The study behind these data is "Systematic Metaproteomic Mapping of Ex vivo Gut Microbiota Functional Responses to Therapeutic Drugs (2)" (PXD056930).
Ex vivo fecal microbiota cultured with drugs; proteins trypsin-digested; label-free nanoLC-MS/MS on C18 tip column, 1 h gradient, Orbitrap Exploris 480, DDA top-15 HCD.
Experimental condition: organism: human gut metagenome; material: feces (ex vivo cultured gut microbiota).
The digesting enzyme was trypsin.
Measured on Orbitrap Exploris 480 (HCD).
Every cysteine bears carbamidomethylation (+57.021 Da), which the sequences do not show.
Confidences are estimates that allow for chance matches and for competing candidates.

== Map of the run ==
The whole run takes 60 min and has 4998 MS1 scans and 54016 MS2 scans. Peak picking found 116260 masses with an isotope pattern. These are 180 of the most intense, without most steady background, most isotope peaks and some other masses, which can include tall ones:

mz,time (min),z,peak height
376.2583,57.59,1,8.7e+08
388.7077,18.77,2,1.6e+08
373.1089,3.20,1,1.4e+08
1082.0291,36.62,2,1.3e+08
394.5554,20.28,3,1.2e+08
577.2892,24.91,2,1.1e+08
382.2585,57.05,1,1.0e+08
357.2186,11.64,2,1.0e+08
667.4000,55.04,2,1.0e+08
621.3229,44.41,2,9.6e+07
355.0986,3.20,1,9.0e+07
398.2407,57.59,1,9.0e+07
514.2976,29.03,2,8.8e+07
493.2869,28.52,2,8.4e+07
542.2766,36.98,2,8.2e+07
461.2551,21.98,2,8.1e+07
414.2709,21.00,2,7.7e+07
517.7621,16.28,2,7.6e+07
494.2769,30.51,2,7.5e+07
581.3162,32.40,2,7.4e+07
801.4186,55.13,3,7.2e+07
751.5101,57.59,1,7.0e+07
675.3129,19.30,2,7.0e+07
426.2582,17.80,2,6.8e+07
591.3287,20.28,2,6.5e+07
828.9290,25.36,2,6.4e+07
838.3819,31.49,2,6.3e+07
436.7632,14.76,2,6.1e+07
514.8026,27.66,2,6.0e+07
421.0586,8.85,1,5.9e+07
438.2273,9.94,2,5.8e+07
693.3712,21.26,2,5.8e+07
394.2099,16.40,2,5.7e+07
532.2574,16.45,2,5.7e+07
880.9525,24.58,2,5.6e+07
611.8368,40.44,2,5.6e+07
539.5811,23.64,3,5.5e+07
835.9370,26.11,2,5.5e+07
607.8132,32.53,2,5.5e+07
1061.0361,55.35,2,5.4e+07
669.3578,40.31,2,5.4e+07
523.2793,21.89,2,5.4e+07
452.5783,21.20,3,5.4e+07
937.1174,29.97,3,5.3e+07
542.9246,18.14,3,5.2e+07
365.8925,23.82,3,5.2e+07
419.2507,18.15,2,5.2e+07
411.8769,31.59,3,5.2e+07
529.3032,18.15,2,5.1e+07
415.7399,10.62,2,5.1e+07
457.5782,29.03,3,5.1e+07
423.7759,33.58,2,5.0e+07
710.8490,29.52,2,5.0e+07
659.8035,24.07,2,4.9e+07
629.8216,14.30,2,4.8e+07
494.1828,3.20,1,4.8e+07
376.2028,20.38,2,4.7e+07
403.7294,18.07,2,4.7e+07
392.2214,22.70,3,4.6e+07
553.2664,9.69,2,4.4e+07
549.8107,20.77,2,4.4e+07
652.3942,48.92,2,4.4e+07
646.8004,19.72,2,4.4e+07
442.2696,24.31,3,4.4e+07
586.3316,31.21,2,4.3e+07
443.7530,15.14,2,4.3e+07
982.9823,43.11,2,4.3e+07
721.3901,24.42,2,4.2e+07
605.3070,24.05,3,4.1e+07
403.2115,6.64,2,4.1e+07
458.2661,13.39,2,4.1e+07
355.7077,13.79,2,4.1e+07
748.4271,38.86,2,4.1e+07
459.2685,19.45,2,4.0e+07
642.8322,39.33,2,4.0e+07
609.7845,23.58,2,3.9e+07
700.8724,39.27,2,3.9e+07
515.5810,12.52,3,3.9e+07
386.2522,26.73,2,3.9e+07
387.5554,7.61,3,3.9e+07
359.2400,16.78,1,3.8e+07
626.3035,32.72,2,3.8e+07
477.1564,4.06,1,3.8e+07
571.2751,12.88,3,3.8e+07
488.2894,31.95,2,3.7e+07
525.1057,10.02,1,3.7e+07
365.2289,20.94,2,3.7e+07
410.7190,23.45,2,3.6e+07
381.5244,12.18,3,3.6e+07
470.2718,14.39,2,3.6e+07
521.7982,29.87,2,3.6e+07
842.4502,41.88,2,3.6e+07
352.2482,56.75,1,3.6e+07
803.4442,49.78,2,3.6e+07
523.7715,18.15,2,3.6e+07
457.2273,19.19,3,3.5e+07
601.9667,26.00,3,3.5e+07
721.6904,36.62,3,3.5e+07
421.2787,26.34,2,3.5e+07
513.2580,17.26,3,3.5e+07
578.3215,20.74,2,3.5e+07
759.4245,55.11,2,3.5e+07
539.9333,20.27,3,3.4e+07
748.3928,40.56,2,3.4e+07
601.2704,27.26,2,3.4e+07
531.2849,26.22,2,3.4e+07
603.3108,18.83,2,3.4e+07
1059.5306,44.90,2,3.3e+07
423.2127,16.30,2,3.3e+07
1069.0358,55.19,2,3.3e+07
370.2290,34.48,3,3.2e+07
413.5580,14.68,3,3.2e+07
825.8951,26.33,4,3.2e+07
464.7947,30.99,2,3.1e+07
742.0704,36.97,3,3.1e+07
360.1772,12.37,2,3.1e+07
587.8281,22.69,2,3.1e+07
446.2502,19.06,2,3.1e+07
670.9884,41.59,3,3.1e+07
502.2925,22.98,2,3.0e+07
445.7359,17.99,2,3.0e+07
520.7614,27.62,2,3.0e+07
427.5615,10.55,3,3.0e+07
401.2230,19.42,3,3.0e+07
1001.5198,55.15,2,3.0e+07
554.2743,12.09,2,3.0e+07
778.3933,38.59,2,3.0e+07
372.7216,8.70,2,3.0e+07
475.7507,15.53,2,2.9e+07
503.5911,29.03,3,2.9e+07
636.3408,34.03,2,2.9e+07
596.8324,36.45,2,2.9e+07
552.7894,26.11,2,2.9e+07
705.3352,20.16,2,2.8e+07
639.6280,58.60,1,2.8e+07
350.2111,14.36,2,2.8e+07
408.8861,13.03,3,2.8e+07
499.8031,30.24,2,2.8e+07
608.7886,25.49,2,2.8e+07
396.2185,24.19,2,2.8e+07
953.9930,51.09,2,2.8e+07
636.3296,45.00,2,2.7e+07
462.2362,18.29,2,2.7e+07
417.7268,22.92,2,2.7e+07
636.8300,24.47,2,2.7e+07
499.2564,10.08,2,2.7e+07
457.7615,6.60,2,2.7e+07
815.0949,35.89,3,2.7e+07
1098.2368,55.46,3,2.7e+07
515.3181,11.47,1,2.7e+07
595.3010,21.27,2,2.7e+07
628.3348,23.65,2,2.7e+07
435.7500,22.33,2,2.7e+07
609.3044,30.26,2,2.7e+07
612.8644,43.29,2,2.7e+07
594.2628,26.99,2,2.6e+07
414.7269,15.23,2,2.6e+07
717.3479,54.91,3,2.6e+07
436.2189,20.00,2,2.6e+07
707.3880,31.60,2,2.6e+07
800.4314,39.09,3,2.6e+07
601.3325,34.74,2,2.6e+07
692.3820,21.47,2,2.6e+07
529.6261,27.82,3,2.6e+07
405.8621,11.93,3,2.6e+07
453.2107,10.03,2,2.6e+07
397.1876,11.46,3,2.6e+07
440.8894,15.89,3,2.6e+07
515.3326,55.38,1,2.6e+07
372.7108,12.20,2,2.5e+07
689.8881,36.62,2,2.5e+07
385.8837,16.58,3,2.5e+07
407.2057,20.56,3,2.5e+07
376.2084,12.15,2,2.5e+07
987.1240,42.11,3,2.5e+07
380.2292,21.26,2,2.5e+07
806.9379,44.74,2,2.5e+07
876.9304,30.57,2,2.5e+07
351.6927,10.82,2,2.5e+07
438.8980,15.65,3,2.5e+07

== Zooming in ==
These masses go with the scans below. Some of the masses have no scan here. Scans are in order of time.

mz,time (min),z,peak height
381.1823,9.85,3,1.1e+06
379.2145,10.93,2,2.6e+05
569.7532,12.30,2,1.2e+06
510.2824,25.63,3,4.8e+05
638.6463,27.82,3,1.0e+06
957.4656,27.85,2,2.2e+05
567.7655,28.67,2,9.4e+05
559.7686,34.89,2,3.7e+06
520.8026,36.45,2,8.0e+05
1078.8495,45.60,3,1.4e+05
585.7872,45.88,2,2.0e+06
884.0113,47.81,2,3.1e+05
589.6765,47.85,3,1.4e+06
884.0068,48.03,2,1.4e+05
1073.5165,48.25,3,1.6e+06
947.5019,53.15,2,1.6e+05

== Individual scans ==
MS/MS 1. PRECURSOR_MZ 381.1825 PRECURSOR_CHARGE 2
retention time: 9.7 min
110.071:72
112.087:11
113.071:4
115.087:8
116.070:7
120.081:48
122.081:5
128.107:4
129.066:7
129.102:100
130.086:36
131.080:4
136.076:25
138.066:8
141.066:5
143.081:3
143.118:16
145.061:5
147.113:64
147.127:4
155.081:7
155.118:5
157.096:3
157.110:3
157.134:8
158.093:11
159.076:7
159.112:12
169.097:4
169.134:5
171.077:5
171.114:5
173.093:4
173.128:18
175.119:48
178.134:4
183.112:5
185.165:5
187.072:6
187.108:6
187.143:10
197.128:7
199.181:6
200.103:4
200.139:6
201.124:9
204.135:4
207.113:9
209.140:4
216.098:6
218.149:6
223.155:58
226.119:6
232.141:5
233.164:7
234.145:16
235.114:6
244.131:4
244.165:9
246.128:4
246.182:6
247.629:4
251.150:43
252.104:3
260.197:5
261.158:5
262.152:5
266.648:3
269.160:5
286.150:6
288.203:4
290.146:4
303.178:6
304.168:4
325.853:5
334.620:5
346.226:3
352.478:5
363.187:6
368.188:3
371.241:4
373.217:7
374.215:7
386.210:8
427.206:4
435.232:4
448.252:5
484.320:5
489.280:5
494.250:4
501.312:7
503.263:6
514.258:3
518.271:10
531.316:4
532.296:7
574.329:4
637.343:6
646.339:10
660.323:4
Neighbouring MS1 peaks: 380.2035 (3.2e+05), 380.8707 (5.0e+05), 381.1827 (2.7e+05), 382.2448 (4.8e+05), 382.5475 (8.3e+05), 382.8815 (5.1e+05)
Assignment: no confident match

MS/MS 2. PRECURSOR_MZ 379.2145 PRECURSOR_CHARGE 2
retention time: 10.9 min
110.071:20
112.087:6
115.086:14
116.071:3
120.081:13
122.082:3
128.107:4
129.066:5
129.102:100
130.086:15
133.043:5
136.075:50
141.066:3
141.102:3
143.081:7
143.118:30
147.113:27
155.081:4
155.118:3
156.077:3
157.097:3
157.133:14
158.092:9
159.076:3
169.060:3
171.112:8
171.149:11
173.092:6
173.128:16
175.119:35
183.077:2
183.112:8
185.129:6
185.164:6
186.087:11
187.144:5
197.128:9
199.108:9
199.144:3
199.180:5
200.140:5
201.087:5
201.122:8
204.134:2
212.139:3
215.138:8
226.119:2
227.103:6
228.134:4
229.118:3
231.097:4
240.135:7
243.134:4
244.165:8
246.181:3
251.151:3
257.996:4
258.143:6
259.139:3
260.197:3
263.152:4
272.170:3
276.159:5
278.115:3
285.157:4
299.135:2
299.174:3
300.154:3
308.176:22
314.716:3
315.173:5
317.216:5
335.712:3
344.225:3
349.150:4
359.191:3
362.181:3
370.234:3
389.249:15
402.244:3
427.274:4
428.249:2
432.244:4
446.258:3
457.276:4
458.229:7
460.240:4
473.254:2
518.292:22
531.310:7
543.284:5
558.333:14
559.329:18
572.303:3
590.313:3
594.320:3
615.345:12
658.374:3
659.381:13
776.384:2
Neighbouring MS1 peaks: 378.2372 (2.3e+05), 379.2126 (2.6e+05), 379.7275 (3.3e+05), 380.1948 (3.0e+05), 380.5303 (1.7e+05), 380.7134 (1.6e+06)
Assignment: not identified

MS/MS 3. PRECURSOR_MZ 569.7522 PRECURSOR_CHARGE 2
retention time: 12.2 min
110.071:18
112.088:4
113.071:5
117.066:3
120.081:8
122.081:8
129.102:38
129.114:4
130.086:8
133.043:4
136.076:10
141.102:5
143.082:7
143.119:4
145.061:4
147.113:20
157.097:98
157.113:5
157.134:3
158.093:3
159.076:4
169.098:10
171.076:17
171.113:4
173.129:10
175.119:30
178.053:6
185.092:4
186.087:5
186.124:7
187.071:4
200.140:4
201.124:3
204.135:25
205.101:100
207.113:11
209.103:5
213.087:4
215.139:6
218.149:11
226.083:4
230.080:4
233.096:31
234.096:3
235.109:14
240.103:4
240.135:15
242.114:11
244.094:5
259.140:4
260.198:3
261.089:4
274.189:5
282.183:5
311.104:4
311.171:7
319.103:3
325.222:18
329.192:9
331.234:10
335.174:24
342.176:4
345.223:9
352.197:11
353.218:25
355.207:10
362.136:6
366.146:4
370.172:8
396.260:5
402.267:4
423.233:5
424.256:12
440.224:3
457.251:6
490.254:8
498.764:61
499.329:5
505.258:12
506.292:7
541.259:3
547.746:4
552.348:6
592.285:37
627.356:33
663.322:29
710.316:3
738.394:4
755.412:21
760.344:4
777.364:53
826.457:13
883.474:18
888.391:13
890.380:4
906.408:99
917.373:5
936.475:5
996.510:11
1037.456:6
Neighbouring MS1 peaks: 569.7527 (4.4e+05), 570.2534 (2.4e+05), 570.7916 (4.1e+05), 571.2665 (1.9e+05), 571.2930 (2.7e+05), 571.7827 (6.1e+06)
Assignment: TMENASCAVR - 99%
Peak assignments: 112.088 = imm. R-17 | 129.114 = imm. R | 133.043 = imm. C(cam) | 158.093 = y1-17 | 175.119 = y1 | 205.101 = a2 | 233.096 = b2 | 274.189 = y2 | 345.223 = y3 | 362.136 = b3 | 505.258 = y4 | 592.285 = y5 | 663.322 = y6 | 760.344 = y7-17 | 777.364 = y7 | 888.391 = y8-18 | 906.408 = y8 | 1037.456 = y9

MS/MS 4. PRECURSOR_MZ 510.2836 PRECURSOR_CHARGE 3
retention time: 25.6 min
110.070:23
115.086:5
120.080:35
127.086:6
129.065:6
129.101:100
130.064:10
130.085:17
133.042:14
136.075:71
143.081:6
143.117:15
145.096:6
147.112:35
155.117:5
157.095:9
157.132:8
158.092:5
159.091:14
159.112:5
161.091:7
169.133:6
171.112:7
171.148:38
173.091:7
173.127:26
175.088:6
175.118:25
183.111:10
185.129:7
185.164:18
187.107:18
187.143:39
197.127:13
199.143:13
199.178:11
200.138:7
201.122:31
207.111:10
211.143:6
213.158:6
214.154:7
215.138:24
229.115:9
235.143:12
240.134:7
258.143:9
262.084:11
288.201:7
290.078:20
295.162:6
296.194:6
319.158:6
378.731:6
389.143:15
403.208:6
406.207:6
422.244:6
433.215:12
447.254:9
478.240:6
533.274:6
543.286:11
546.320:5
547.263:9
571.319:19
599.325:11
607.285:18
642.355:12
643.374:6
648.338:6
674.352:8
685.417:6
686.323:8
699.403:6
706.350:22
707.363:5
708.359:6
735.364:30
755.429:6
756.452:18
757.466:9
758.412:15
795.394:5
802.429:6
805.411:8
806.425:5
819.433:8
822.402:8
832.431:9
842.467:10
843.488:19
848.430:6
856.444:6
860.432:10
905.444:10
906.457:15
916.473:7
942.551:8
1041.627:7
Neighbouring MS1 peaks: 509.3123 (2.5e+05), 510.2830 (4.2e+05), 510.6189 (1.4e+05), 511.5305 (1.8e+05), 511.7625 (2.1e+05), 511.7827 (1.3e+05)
Assignment: VVCEVVSPLVKGDK - 90%
Peak assignments: 129.101 = y1-18 | 130.085 = y1-17 | 133.042 = imm. C(cam) | 147.112 = y1 | 171.148 = a2 | 199.143 = b2 | 319.158 = y3 | 378.731 = y7(2+) | 422.244 = y8(2+) | 447.254 = y4 | 546.320 = y5 | 756.452 = y7 | 843.488 = y8 | 942.551 = y9 | 1041.627 = y10

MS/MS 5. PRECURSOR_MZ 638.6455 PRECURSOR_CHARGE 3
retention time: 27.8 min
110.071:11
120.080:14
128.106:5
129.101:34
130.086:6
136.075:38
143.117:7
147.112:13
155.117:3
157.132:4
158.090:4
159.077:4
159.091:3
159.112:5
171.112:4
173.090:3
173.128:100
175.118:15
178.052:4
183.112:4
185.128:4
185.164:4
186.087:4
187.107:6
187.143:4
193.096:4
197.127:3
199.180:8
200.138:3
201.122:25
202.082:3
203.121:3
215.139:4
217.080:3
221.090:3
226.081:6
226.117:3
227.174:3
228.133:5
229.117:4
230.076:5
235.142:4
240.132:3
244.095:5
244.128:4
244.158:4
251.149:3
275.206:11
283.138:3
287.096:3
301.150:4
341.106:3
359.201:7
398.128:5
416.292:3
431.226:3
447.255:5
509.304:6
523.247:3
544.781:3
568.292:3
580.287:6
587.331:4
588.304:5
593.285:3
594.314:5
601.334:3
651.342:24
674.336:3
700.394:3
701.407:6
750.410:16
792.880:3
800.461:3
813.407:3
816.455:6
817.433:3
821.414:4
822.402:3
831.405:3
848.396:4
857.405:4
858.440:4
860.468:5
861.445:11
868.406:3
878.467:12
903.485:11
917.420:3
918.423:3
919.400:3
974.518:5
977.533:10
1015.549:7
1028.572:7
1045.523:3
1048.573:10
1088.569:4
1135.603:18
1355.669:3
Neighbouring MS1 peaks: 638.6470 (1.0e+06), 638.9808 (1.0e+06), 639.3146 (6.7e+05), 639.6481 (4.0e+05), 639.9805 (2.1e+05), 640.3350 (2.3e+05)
Assignment: TVENDGYSAVQVGFGDKK - 99%
Peak assignments: 120.080 = imm. F | 129.101 = y1-18 | 130.086 = y1-17 | 136.075 = imm. Y | 143.117 = int AV-28 | 147.112 = y1 | 159.077 = int SA | 171.112 = int AV | 173.128 = a2 | 183.112 = b2-18 | 187.107 = y3-17(2+) | 193.096 = int GY-28 | 200.138 = int VQ-28 | 201.122 = b2 | 202.082 = int ND-28 | 221.090 = int GY | 228.133 = int VQ | 229.117 = int VE | 230.076 = int ND | 244.128 = int DK | 275.206 = y2 | 287.096 = int NDG | 301.150 = int GDK | 431.226 = y8-17(2+) | 447.255 = y4 | 651.342 = y6 | 750.410 = y7 | 792.880 = y15(2+) | 848.396 = y16-18(2+) | 857.405 = y16(2+) | 861.445 = y8-17 | 878.467 = y8 | 977.533 = y9 | 1048.573 = y10 | 1135.603 = y11

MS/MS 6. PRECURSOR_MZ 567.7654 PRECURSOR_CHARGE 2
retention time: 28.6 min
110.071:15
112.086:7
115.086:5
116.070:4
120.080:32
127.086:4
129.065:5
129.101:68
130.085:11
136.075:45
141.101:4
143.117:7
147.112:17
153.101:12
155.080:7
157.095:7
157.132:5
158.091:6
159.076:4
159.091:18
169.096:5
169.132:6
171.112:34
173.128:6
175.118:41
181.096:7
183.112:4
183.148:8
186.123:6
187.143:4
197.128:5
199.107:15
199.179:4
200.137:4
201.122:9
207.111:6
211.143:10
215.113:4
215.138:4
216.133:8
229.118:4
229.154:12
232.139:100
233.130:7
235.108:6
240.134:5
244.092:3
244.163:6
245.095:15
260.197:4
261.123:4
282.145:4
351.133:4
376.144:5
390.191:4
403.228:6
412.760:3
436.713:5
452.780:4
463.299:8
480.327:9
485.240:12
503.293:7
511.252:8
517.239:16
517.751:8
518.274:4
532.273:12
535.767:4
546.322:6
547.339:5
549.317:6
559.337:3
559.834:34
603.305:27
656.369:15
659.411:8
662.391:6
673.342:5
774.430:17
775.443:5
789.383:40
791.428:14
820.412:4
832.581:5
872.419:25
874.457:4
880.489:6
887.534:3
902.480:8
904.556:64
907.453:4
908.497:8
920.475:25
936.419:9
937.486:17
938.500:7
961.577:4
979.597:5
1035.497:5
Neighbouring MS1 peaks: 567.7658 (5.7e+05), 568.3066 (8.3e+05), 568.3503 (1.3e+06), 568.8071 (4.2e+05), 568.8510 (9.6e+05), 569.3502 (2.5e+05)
Assignment: TPM[Oxidation]WAEIDR - 99%
Peak assignments: 112.086 = imm. R-17 | 158.091 = y1-17 | 159.091 = imm. W | 171.112 = a2 | 175.118 = y1 | 181.096 = b2-18 | 199.107 = b2 | 282.145 = b3-64 | 403.228 = y3 | 485.240 = y8-64(2+) | 517.239 = y8(2+) | 532.273 = y4 | 535.767 = precursor-64(2+) | 603.305 = y5 | 789.383 = y6 | 872.419 = y7-64 | 936.419 = y7

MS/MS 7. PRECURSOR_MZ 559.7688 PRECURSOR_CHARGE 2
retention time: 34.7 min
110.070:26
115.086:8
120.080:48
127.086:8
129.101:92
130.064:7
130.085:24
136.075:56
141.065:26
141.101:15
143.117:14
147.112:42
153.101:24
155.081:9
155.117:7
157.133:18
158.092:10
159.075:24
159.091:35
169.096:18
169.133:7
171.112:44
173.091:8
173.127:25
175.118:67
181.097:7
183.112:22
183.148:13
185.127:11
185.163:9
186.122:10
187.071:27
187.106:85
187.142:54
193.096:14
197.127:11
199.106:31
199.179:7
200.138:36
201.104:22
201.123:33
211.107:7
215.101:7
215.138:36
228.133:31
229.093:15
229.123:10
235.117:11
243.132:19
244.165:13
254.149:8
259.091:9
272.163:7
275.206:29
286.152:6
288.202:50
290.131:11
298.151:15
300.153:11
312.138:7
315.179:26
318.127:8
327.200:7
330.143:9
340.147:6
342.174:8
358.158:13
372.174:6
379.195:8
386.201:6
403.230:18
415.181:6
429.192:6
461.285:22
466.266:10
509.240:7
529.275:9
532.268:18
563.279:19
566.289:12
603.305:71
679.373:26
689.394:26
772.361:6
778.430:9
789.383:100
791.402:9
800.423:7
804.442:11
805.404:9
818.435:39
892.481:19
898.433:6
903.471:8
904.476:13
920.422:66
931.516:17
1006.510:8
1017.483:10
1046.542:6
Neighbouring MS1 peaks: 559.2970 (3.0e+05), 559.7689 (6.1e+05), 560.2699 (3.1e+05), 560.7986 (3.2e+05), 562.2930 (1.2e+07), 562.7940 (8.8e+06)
Relative to scan 6, the neutral mass is about 15.99 Da lighter. The peaks in common include that scan's b2, y1, y3, y4, y5 and y6. Moved by the same mass, divided by the ion's charge: scan 6's y7 to 920.422, y8(2+) to 509.240.
Assignment: TPMWAEIDR - 98%
Peak assignments: 158.092 = y1-17 | 159.091 = imm. W | 171.112 = a2 | 175.118 = y1 | 181.097 = b2-18 | 199.106 = b2 | 312.138 = b3-18 | 330.143 = b3 | 340.147 = int EID-18 | 358.158 = int EID | 386.201 = y3-17 | 403.230 = y3 | 429.192 = int AEID | 509.240 = y8(2+) | 532.268 = y4 | 603.305 = y5 | 772.361 = y6-17 | 789.383 = y6 | 920.422 = y7 | 1017.483 = y8

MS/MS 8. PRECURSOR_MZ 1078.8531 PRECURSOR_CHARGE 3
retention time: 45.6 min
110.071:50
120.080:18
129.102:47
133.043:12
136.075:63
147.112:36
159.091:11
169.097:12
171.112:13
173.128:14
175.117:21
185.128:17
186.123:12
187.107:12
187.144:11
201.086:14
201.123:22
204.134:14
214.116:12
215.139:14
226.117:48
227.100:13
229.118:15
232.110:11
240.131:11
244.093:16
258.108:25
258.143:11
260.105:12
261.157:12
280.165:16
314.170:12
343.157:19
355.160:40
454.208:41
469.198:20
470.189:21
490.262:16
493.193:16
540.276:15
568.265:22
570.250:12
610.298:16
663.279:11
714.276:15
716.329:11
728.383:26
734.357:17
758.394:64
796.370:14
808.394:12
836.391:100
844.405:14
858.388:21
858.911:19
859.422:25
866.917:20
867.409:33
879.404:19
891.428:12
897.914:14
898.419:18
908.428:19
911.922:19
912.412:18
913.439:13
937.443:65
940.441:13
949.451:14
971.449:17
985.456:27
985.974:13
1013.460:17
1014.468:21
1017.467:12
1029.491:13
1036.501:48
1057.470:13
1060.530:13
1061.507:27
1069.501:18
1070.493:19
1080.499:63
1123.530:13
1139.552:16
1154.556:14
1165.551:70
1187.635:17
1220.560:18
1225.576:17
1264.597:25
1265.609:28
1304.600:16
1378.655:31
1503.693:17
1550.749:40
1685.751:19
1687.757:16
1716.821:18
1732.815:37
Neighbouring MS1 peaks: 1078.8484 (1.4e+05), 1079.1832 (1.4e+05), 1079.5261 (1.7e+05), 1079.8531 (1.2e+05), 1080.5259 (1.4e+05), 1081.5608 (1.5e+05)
Assignment: IFTGAPM[Oxidation]PEGADTVVPQENVEVTPEGVCFK - 90%
Peak assignments: 120.080 = imm. F | 129.102 = y1-18 | 133.043 = imm. C(cam) | 147.112 = y1 | 226.117 = int GAP | 244.093 = int GAD | 258.108 = int EGA | 261.157 = b2 | 343.157 = int ENV | 355.160 = int PQE | 454.208 = y3 | 469.198 = int PQEN | 470.189 = int PEGAD | 490.262 = b5 | 610.298 = y5 | 734.357 = b7 | 836.391 = y7 | 858.388 = y15-17(2+) | 866.917 = y15(2+) | 937.443 = y8 | 1017.467 = b10 | 1036.501 = y9 | 1070.493 = b11-18 | 1165.551 = y10 | 1304.600 = b13 | 1378.655 = y12 | 1732.815 = y15

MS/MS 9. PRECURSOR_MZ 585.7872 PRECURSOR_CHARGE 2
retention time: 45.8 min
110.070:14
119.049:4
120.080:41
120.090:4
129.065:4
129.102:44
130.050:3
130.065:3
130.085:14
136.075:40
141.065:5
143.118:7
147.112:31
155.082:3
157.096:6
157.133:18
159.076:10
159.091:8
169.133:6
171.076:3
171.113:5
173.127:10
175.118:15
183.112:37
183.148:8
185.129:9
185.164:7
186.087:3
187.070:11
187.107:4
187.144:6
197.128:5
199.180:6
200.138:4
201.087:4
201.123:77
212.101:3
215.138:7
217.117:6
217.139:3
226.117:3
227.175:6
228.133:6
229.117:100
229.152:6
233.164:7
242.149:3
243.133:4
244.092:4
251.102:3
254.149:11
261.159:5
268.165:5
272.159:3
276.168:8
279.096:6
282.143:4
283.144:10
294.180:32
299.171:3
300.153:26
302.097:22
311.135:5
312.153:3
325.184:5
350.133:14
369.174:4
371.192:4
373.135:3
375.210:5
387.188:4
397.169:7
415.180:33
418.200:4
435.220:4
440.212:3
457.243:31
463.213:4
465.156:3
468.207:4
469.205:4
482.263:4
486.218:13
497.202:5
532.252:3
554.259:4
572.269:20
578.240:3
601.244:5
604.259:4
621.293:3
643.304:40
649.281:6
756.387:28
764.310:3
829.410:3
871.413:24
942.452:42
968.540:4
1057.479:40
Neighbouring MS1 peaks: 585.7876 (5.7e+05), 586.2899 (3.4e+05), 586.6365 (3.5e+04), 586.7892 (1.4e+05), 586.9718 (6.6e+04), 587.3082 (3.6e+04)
Assignment: LDADIADYFK - 99%
Peak assignments: 120.080 = imm. F | 129.102 = y1-18 | 130.085 = y1-17 | 136.075 = imm. Y | 147.112 = y1 | 157.133 = int IA-28 | 159.076 = int DA-28 | 185.129 = int IA | 187.070 = int DA | 201.123 = a2 | 229.117 = b2 | 251.102 = int DY-28 | 272.159 = a3 | 276.168 = y2-18 | 279.096 = int DY | 282.143 = b3-18 | 283.144 = int YF-28 | 294.180 = y2 | 300.153 = b3 | 302.097 = int DAD | 311.135 = int YF | 350.133 = int ADY | 371.192 = int ADIA | 387.188 = a4 | 397.169 = b4-18 | 415.180 = b4 | 440.212 = y3-17 | 457.243 = y3 | 463.213 = y8-17(2+) | 497.202 = int ADYF | 554.259 = y4-18 | 572.269 = y4 | 643.304 = y5 | 756.387 = y6 | 871.413 = y7 | 942.452 = y8 | 1057.479 = y9

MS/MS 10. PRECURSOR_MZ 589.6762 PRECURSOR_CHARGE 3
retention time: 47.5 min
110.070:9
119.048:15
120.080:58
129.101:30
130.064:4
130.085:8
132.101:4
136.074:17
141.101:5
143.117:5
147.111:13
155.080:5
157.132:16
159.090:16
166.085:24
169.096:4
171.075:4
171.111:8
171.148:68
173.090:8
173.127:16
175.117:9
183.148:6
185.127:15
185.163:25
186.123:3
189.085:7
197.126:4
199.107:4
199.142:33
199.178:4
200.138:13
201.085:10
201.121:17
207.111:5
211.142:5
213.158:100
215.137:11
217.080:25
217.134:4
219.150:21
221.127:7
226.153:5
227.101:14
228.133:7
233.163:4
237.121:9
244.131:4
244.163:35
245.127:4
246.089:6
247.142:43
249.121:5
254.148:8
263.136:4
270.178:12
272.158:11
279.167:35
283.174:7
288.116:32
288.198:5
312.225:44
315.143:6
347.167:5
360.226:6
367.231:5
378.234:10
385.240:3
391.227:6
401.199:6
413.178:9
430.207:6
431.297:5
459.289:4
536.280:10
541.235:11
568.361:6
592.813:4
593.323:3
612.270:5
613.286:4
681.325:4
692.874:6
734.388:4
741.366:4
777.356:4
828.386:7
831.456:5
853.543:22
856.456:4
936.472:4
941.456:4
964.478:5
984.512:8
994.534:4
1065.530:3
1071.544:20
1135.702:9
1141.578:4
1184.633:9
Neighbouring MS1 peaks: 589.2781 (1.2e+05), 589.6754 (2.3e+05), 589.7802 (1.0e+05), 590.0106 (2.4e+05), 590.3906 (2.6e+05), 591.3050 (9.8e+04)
Assignment: VVALSLLSGAHNTLFPK - 99%
Peak assignments: 110.070 = imm. H | 120.080 = imm. F | 129.101 = y1-18 | 130.085 = y1-17 | 147.111 = y1 | 171.148 = a2 | 199.142 = b2 | 226.153 = y2-18 | 244.163 = y2 | 254.148 = int ALS-18 | 270.178 = b3 | 272.158 = int ALS | 385.240 = int ALSL | 391.227 = y3 | 536.280 = y10(2+) | 592.813 = y11(2+) | 692.874 = y13(2+) | 856.456 = y7 | 984.512 = y9 | 1071.544 = y10 | 1184.633 = y11

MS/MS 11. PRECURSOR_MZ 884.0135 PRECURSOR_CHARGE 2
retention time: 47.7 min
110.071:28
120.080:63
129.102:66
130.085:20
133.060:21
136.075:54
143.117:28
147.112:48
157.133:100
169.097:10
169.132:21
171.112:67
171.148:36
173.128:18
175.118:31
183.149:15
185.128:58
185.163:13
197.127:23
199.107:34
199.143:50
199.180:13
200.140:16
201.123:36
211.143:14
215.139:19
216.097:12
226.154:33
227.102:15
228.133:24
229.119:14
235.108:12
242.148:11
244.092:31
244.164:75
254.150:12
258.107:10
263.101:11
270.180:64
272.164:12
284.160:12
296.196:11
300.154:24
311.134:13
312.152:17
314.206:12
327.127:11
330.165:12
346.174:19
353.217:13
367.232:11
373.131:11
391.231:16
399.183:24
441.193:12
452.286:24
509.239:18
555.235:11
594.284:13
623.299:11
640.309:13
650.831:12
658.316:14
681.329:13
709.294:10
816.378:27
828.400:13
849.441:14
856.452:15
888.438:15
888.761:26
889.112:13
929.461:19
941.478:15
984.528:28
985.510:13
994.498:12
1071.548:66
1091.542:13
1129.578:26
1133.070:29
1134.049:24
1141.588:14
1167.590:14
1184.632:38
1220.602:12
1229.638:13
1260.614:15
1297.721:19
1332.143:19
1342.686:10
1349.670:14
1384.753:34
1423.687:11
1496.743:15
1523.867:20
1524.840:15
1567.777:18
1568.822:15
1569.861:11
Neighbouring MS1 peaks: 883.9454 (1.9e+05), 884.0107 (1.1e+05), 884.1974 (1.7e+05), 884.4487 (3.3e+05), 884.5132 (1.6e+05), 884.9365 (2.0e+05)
The same neutral mass as scan 10, at another charge and at about the same time. The peaks in common include scan 10's b3, y1, y2, y3, y7, y9, y10 and y11.
Assignment: VVALSLLSGAHNTLFPK - 99%
Peak assignments: 110.071 = imm. H | 120.080 = imm. F | 129.102 = y1-18 | 130.085 = y1-17 | 147.112 = y1 | 171.148 = a2 | 199.143 = b2 | 216.097 = int SGA | 226.154 = y2-18 | 244.164 = y2 | 270.180 = b3 | 296.196 = int LSL-18 | 314.206 = int LSL | 391.231 = y3 | 452.286 = b5-18 | 856.452 = y7 | 984.528 = y9 | 1071.548 = y10 | 1184.632 = y11 | 1297.721 = y12 | 1384.753 = y13 | 1523.867 = b15

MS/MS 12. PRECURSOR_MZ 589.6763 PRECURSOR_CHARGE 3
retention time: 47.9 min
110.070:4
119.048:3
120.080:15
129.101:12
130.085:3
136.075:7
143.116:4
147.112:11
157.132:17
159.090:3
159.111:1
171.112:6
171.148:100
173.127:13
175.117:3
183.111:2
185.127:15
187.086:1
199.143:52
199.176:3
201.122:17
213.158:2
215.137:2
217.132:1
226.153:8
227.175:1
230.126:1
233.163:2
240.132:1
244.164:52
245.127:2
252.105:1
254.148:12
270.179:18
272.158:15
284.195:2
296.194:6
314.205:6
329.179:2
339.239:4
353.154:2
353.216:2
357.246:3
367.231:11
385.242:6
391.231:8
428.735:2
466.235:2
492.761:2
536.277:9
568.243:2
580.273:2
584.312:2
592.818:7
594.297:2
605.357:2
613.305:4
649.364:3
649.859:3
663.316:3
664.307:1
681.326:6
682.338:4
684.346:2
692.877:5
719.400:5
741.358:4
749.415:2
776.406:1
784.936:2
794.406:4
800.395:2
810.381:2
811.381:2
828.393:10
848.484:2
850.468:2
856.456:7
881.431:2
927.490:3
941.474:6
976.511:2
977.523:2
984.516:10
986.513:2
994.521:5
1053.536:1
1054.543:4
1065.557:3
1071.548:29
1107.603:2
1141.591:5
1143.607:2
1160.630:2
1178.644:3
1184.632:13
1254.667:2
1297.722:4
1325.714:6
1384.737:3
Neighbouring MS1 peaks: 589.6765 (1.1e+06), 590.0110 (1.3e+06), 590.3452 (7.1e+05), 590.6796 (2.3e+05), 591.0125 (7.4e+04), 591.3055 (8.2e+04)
The same precursor as scan 10 and at about the same time. The peaks in common include that scan's y3, y7, y9, y10, y10(2+), y11, y11(2+) and y13(2+).
Assignment: VVALSLLSGAHNTLFPK - 99%
Peak assignments: 110.070 = imm. H | 120.080 = imm. F | 129.101 = y1-18 | 130.085 = y1-17 | 143.116 = int VA-28 | 147.112 = y1 | 157.132 = int AL-28 | 171.112 = int VA | 171.148 = a2 | 173.127 = int LS-28 | 183.111 = int LS-18 | 185.127 = int AL | 199.143 = b2 | 201.122 = int LS | 215.137 = int TL | 217.132 = int FP-28 | 226.153 = y2-18 | 227.175 = int LL | 244.164 = y2 | 245.127 = int FP | 252.105 = int HN | 254.148 = int ALS-18 | 270.179 = b3 | 272.158 = int ALS | 284.195 = int VAL | 296.194 = int LSL-18 | 314.205 = int LSL | 329.179 = int NTL | 353.154 = int HNT | 385.242 = int ALSL | 391.231 = y3 | 428.735 = y7(2+) | 466.235 = int HNTL | 492.761 = y9(2+) | 536.277 = y10(2+) | 584.312 = y11-17(2+) | 592.818 = y11(2+) | 605.357 = y5 | 649.364 = y12(2+) | 649.859 = y12(2+) iso1 | 692.877 = y13(2+) | 719.400 = y6 | 749.415 = y14(2+) | 784.936 = y15(2+) | 856.456 = y7 | 927.490 = y8 | 984.516 = y9 | 1053.536 = y10-18 | 1071.548 = y10 | 1184.632 = y11 | 1297.722 = y12 | 1384.737 = y13

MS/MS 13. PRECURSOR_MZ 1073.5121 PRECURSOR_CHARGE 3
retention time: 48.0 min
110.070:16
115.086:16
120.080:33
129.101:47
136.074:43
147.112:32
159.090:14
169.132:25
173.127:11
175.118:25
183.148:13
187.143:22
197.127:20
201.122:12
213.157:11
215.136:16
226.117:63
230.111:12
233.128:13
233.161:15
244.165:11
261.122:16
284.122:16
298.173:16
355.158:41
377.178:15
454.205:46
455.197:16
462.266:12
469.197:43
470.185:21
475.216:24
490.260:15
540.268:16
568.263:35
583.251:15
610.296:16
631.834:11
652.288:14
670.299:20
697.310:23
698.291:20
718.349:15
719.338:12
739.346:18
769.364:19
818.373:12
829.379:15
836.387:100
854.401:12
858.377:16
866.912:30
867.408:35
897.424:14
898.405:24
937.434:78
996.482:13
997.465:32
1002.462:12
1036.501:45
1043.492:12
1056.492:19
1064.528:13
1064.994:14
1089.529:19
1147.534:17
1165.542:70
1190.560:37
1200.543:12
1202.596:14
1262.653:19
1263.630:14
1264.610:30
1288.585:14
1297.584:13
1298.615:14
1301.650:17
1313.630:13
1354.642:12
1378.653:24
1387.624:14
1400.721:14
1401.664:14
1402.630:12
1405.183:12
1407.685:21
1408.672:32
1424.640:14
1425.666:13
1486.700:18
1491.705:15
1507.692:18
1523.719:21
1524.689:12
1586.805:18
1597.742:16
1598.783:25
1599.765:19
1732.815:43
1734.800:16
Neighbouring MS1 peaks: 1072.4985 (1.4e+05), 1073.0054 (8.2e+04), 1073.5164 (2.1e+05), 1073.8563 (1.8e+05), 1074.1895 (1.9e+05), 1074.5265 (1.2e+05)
Against scan 8, the neutral mass is about 16.02 Da lighter. The peaks in common include that scan's y5, y7, y8, y9, y10, y12, y15 and y15(2+). Shifted by that mass: scan 8's b7 to 718.349, b13 to 1288.585.
Assignment: IFTGAPMPEGADTVVPQENVEVTPEGVCFK - 98%
Peak assignments: 120.080 = imm. F | 129.101 = y1-18 | 147.112 = y1 | 226.117 = int GAP | 230.111 = int TGA | 233.161 = a2 | 284.122 = int PEG | 298.173 = int VTP | 355.158 = int PQE | 377.178 = int FTGA | 454.205 = y3 | 462.266 = a5 | 469.197 = int PQEN | 470.185 = int PEGAD | 490.260 = b5 | 568.263 = int PQENV | 583.251 = int PMPEGA | 610.296 = y5 | 697.310 = int PQENVE | 718.349 = b7 | 739.346 = y6 | 818.373 = y14(2+) | 836.387 = y7 | 866.912 = y15(2+) | 867.408 = y15(2+) iso1 | 937.434 = y8 | 1036.501 = y9 | 1064.994 = y19-18(2+) | 1147.534 = y10-18 | 1165.542 = y10 | 1264.610 = y11 | 1288.585 = b13 | 1378.653 = y12 | 1387.624 = b14 | 1486.700 = b15 | 1507.692 = y13 | 1732.815 = y15

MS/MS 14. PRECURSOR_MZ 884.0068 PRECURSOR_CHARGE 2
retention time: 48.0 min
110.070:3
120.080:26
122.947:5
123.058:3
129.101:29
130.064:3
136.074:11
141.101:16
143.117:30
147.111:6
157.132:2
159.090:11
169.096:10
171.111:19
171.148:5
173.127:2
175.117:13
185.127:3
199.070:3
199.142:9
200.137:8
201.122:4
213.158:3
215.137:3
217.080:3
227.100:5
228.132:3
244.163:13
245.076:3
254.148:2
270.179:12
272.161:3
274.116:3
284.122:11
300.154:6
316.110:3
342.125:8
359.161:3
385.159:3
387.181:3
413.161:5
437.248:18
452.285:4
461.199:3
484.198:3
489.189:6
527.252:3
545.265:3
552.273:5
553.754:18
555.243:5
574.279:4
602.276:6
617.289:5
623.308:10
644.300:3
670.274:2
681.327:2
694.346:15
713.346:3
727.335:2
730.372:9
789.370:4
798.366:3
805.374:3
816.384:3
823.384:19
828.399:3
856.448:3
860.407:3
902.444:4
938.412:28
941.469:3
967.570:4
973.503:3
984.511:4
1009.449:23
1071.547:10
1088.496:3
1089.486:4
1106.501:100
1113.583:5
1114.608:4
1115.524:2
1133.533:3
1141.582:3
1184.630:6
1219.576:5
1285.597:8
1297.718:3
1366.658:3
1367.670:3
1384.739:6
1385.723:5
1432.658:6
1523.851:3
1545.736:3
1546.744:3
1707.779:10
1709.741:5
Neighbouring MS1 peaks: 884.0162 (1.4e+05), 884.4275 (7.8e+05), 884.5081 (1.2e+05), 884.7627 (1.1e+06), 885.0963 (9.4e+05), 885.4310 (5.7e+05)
Same neutral mass as scan 10, at another charge and at about the same time. The peaks in common include that scan's b2, b3, y1, y2, y9, y10 and y11.
Assignment: VVALSLLSGAHNTLFPK - 90%
Peak assignments: 110.070 = imm. H | 120.080 = imm. F | 129.101 = y1-18 | 147.111 = y1 | 171.148 = a2 | 199.142 = b2 | 244.163 = y2 | 270.179 = b3 | 452.285 = b5-18 | 984.511 = y9 | 1071.547 = y10 | 1184.630 = y11 | 1297.718 = y12 | 1384.739 = y13 | 1523.851 = b15

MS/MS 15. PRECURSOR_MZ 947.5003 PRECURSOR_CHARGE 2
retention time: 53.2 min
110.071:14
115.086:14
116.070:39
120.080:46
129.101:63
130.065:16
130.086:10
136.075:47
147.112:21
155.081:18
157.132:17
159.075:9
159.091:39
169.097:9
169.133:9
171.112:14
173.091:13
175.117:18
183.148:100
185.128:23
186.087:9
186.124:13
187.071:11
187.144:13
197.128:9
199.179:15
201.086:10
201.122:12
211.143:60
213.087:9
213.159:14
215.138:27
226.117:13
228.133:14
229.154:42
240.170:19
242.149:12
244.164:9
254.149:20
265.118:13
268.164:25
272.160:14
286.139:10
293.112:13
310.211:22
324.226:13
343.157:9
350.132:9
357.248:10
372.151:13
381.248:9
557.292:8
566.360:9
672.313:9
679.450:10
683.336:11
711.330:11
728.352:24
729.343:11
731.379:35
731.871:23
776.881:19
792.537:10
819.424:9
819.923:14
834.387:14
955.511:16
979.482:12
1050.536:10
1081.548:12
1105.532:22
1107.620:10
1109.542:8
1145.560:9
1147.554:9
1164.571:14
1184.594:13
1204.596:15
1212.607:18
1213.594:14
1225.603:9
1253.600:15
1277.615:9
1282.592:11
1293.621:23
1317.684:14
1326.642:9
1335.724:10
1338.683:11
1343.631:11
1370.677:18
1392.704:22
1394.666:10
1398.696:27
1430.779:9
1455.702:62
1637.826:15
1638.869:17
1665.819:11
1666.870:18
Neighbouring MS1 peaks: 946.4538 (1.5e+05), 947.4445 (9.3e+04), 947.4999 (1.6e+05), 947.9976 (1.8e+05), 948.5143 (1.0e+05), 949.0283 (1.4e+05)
Assignment: LTGLGDIREPCWGPILP - 99%
Peak assignments: 116.070 = y1 | 159.091 = imm. W | 187.144 = a2 | 197.128 = b2-18 | 211.143 = y2-18 | 215.138 = b2 | 228.133 = int GLG | 229.154 = y2 | 244.164 = a3 | 254.149 = b3-18 | 268.164 = int GPI | 272.160 = b3 | 286.139 = int LGD | 324.226 = y3-18 | 343.157 = int GLGD | 381.248 = int GPIL | 557.292 = b6 | 711.330 = int PCWGPI | 728.352 = b13(2+) | 776.881 = b14(2+) | 955.511 = b9 | 1212.607 = b11 | 1370.677 = a12 | 1398.696 = b12 | 1455.702 = b13 | 1665.819 = b15

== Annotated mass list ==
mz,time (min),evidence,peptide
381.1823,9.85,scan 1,unassigned
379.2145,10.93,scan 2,unassigned
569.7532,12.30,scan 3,TMENASCAVR
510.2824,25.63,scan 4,VVCEVVSPLVKGDK
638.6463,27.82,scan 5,TVENDGYSAVQVGFGDKK
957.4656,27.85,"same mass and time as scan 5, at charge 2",TVENDGYSAVQVGFGDKK
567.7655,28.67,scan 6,TPM[Oxidation]WAEIDR
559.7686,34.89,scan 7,TPMWAEIDR
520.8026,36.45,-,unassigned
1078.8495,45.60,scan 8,IFTGAPM[Oxidation]PEGADTVVPQENVEVTPEGVCFK
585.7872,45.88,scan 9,LDADIADYFK
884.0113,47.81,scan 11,VVALSLLSGAHNTLFPK
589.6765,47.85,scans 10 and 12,VVALSLLSGAHNTLFPK
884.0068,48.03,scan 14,VVALSLLSGAHNTLFPK
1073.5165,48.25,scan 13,IFTGAPMPEGADTVVPQENVEVTPEGVCFK
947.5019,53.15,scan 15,LTGLGDIREPCWGPILP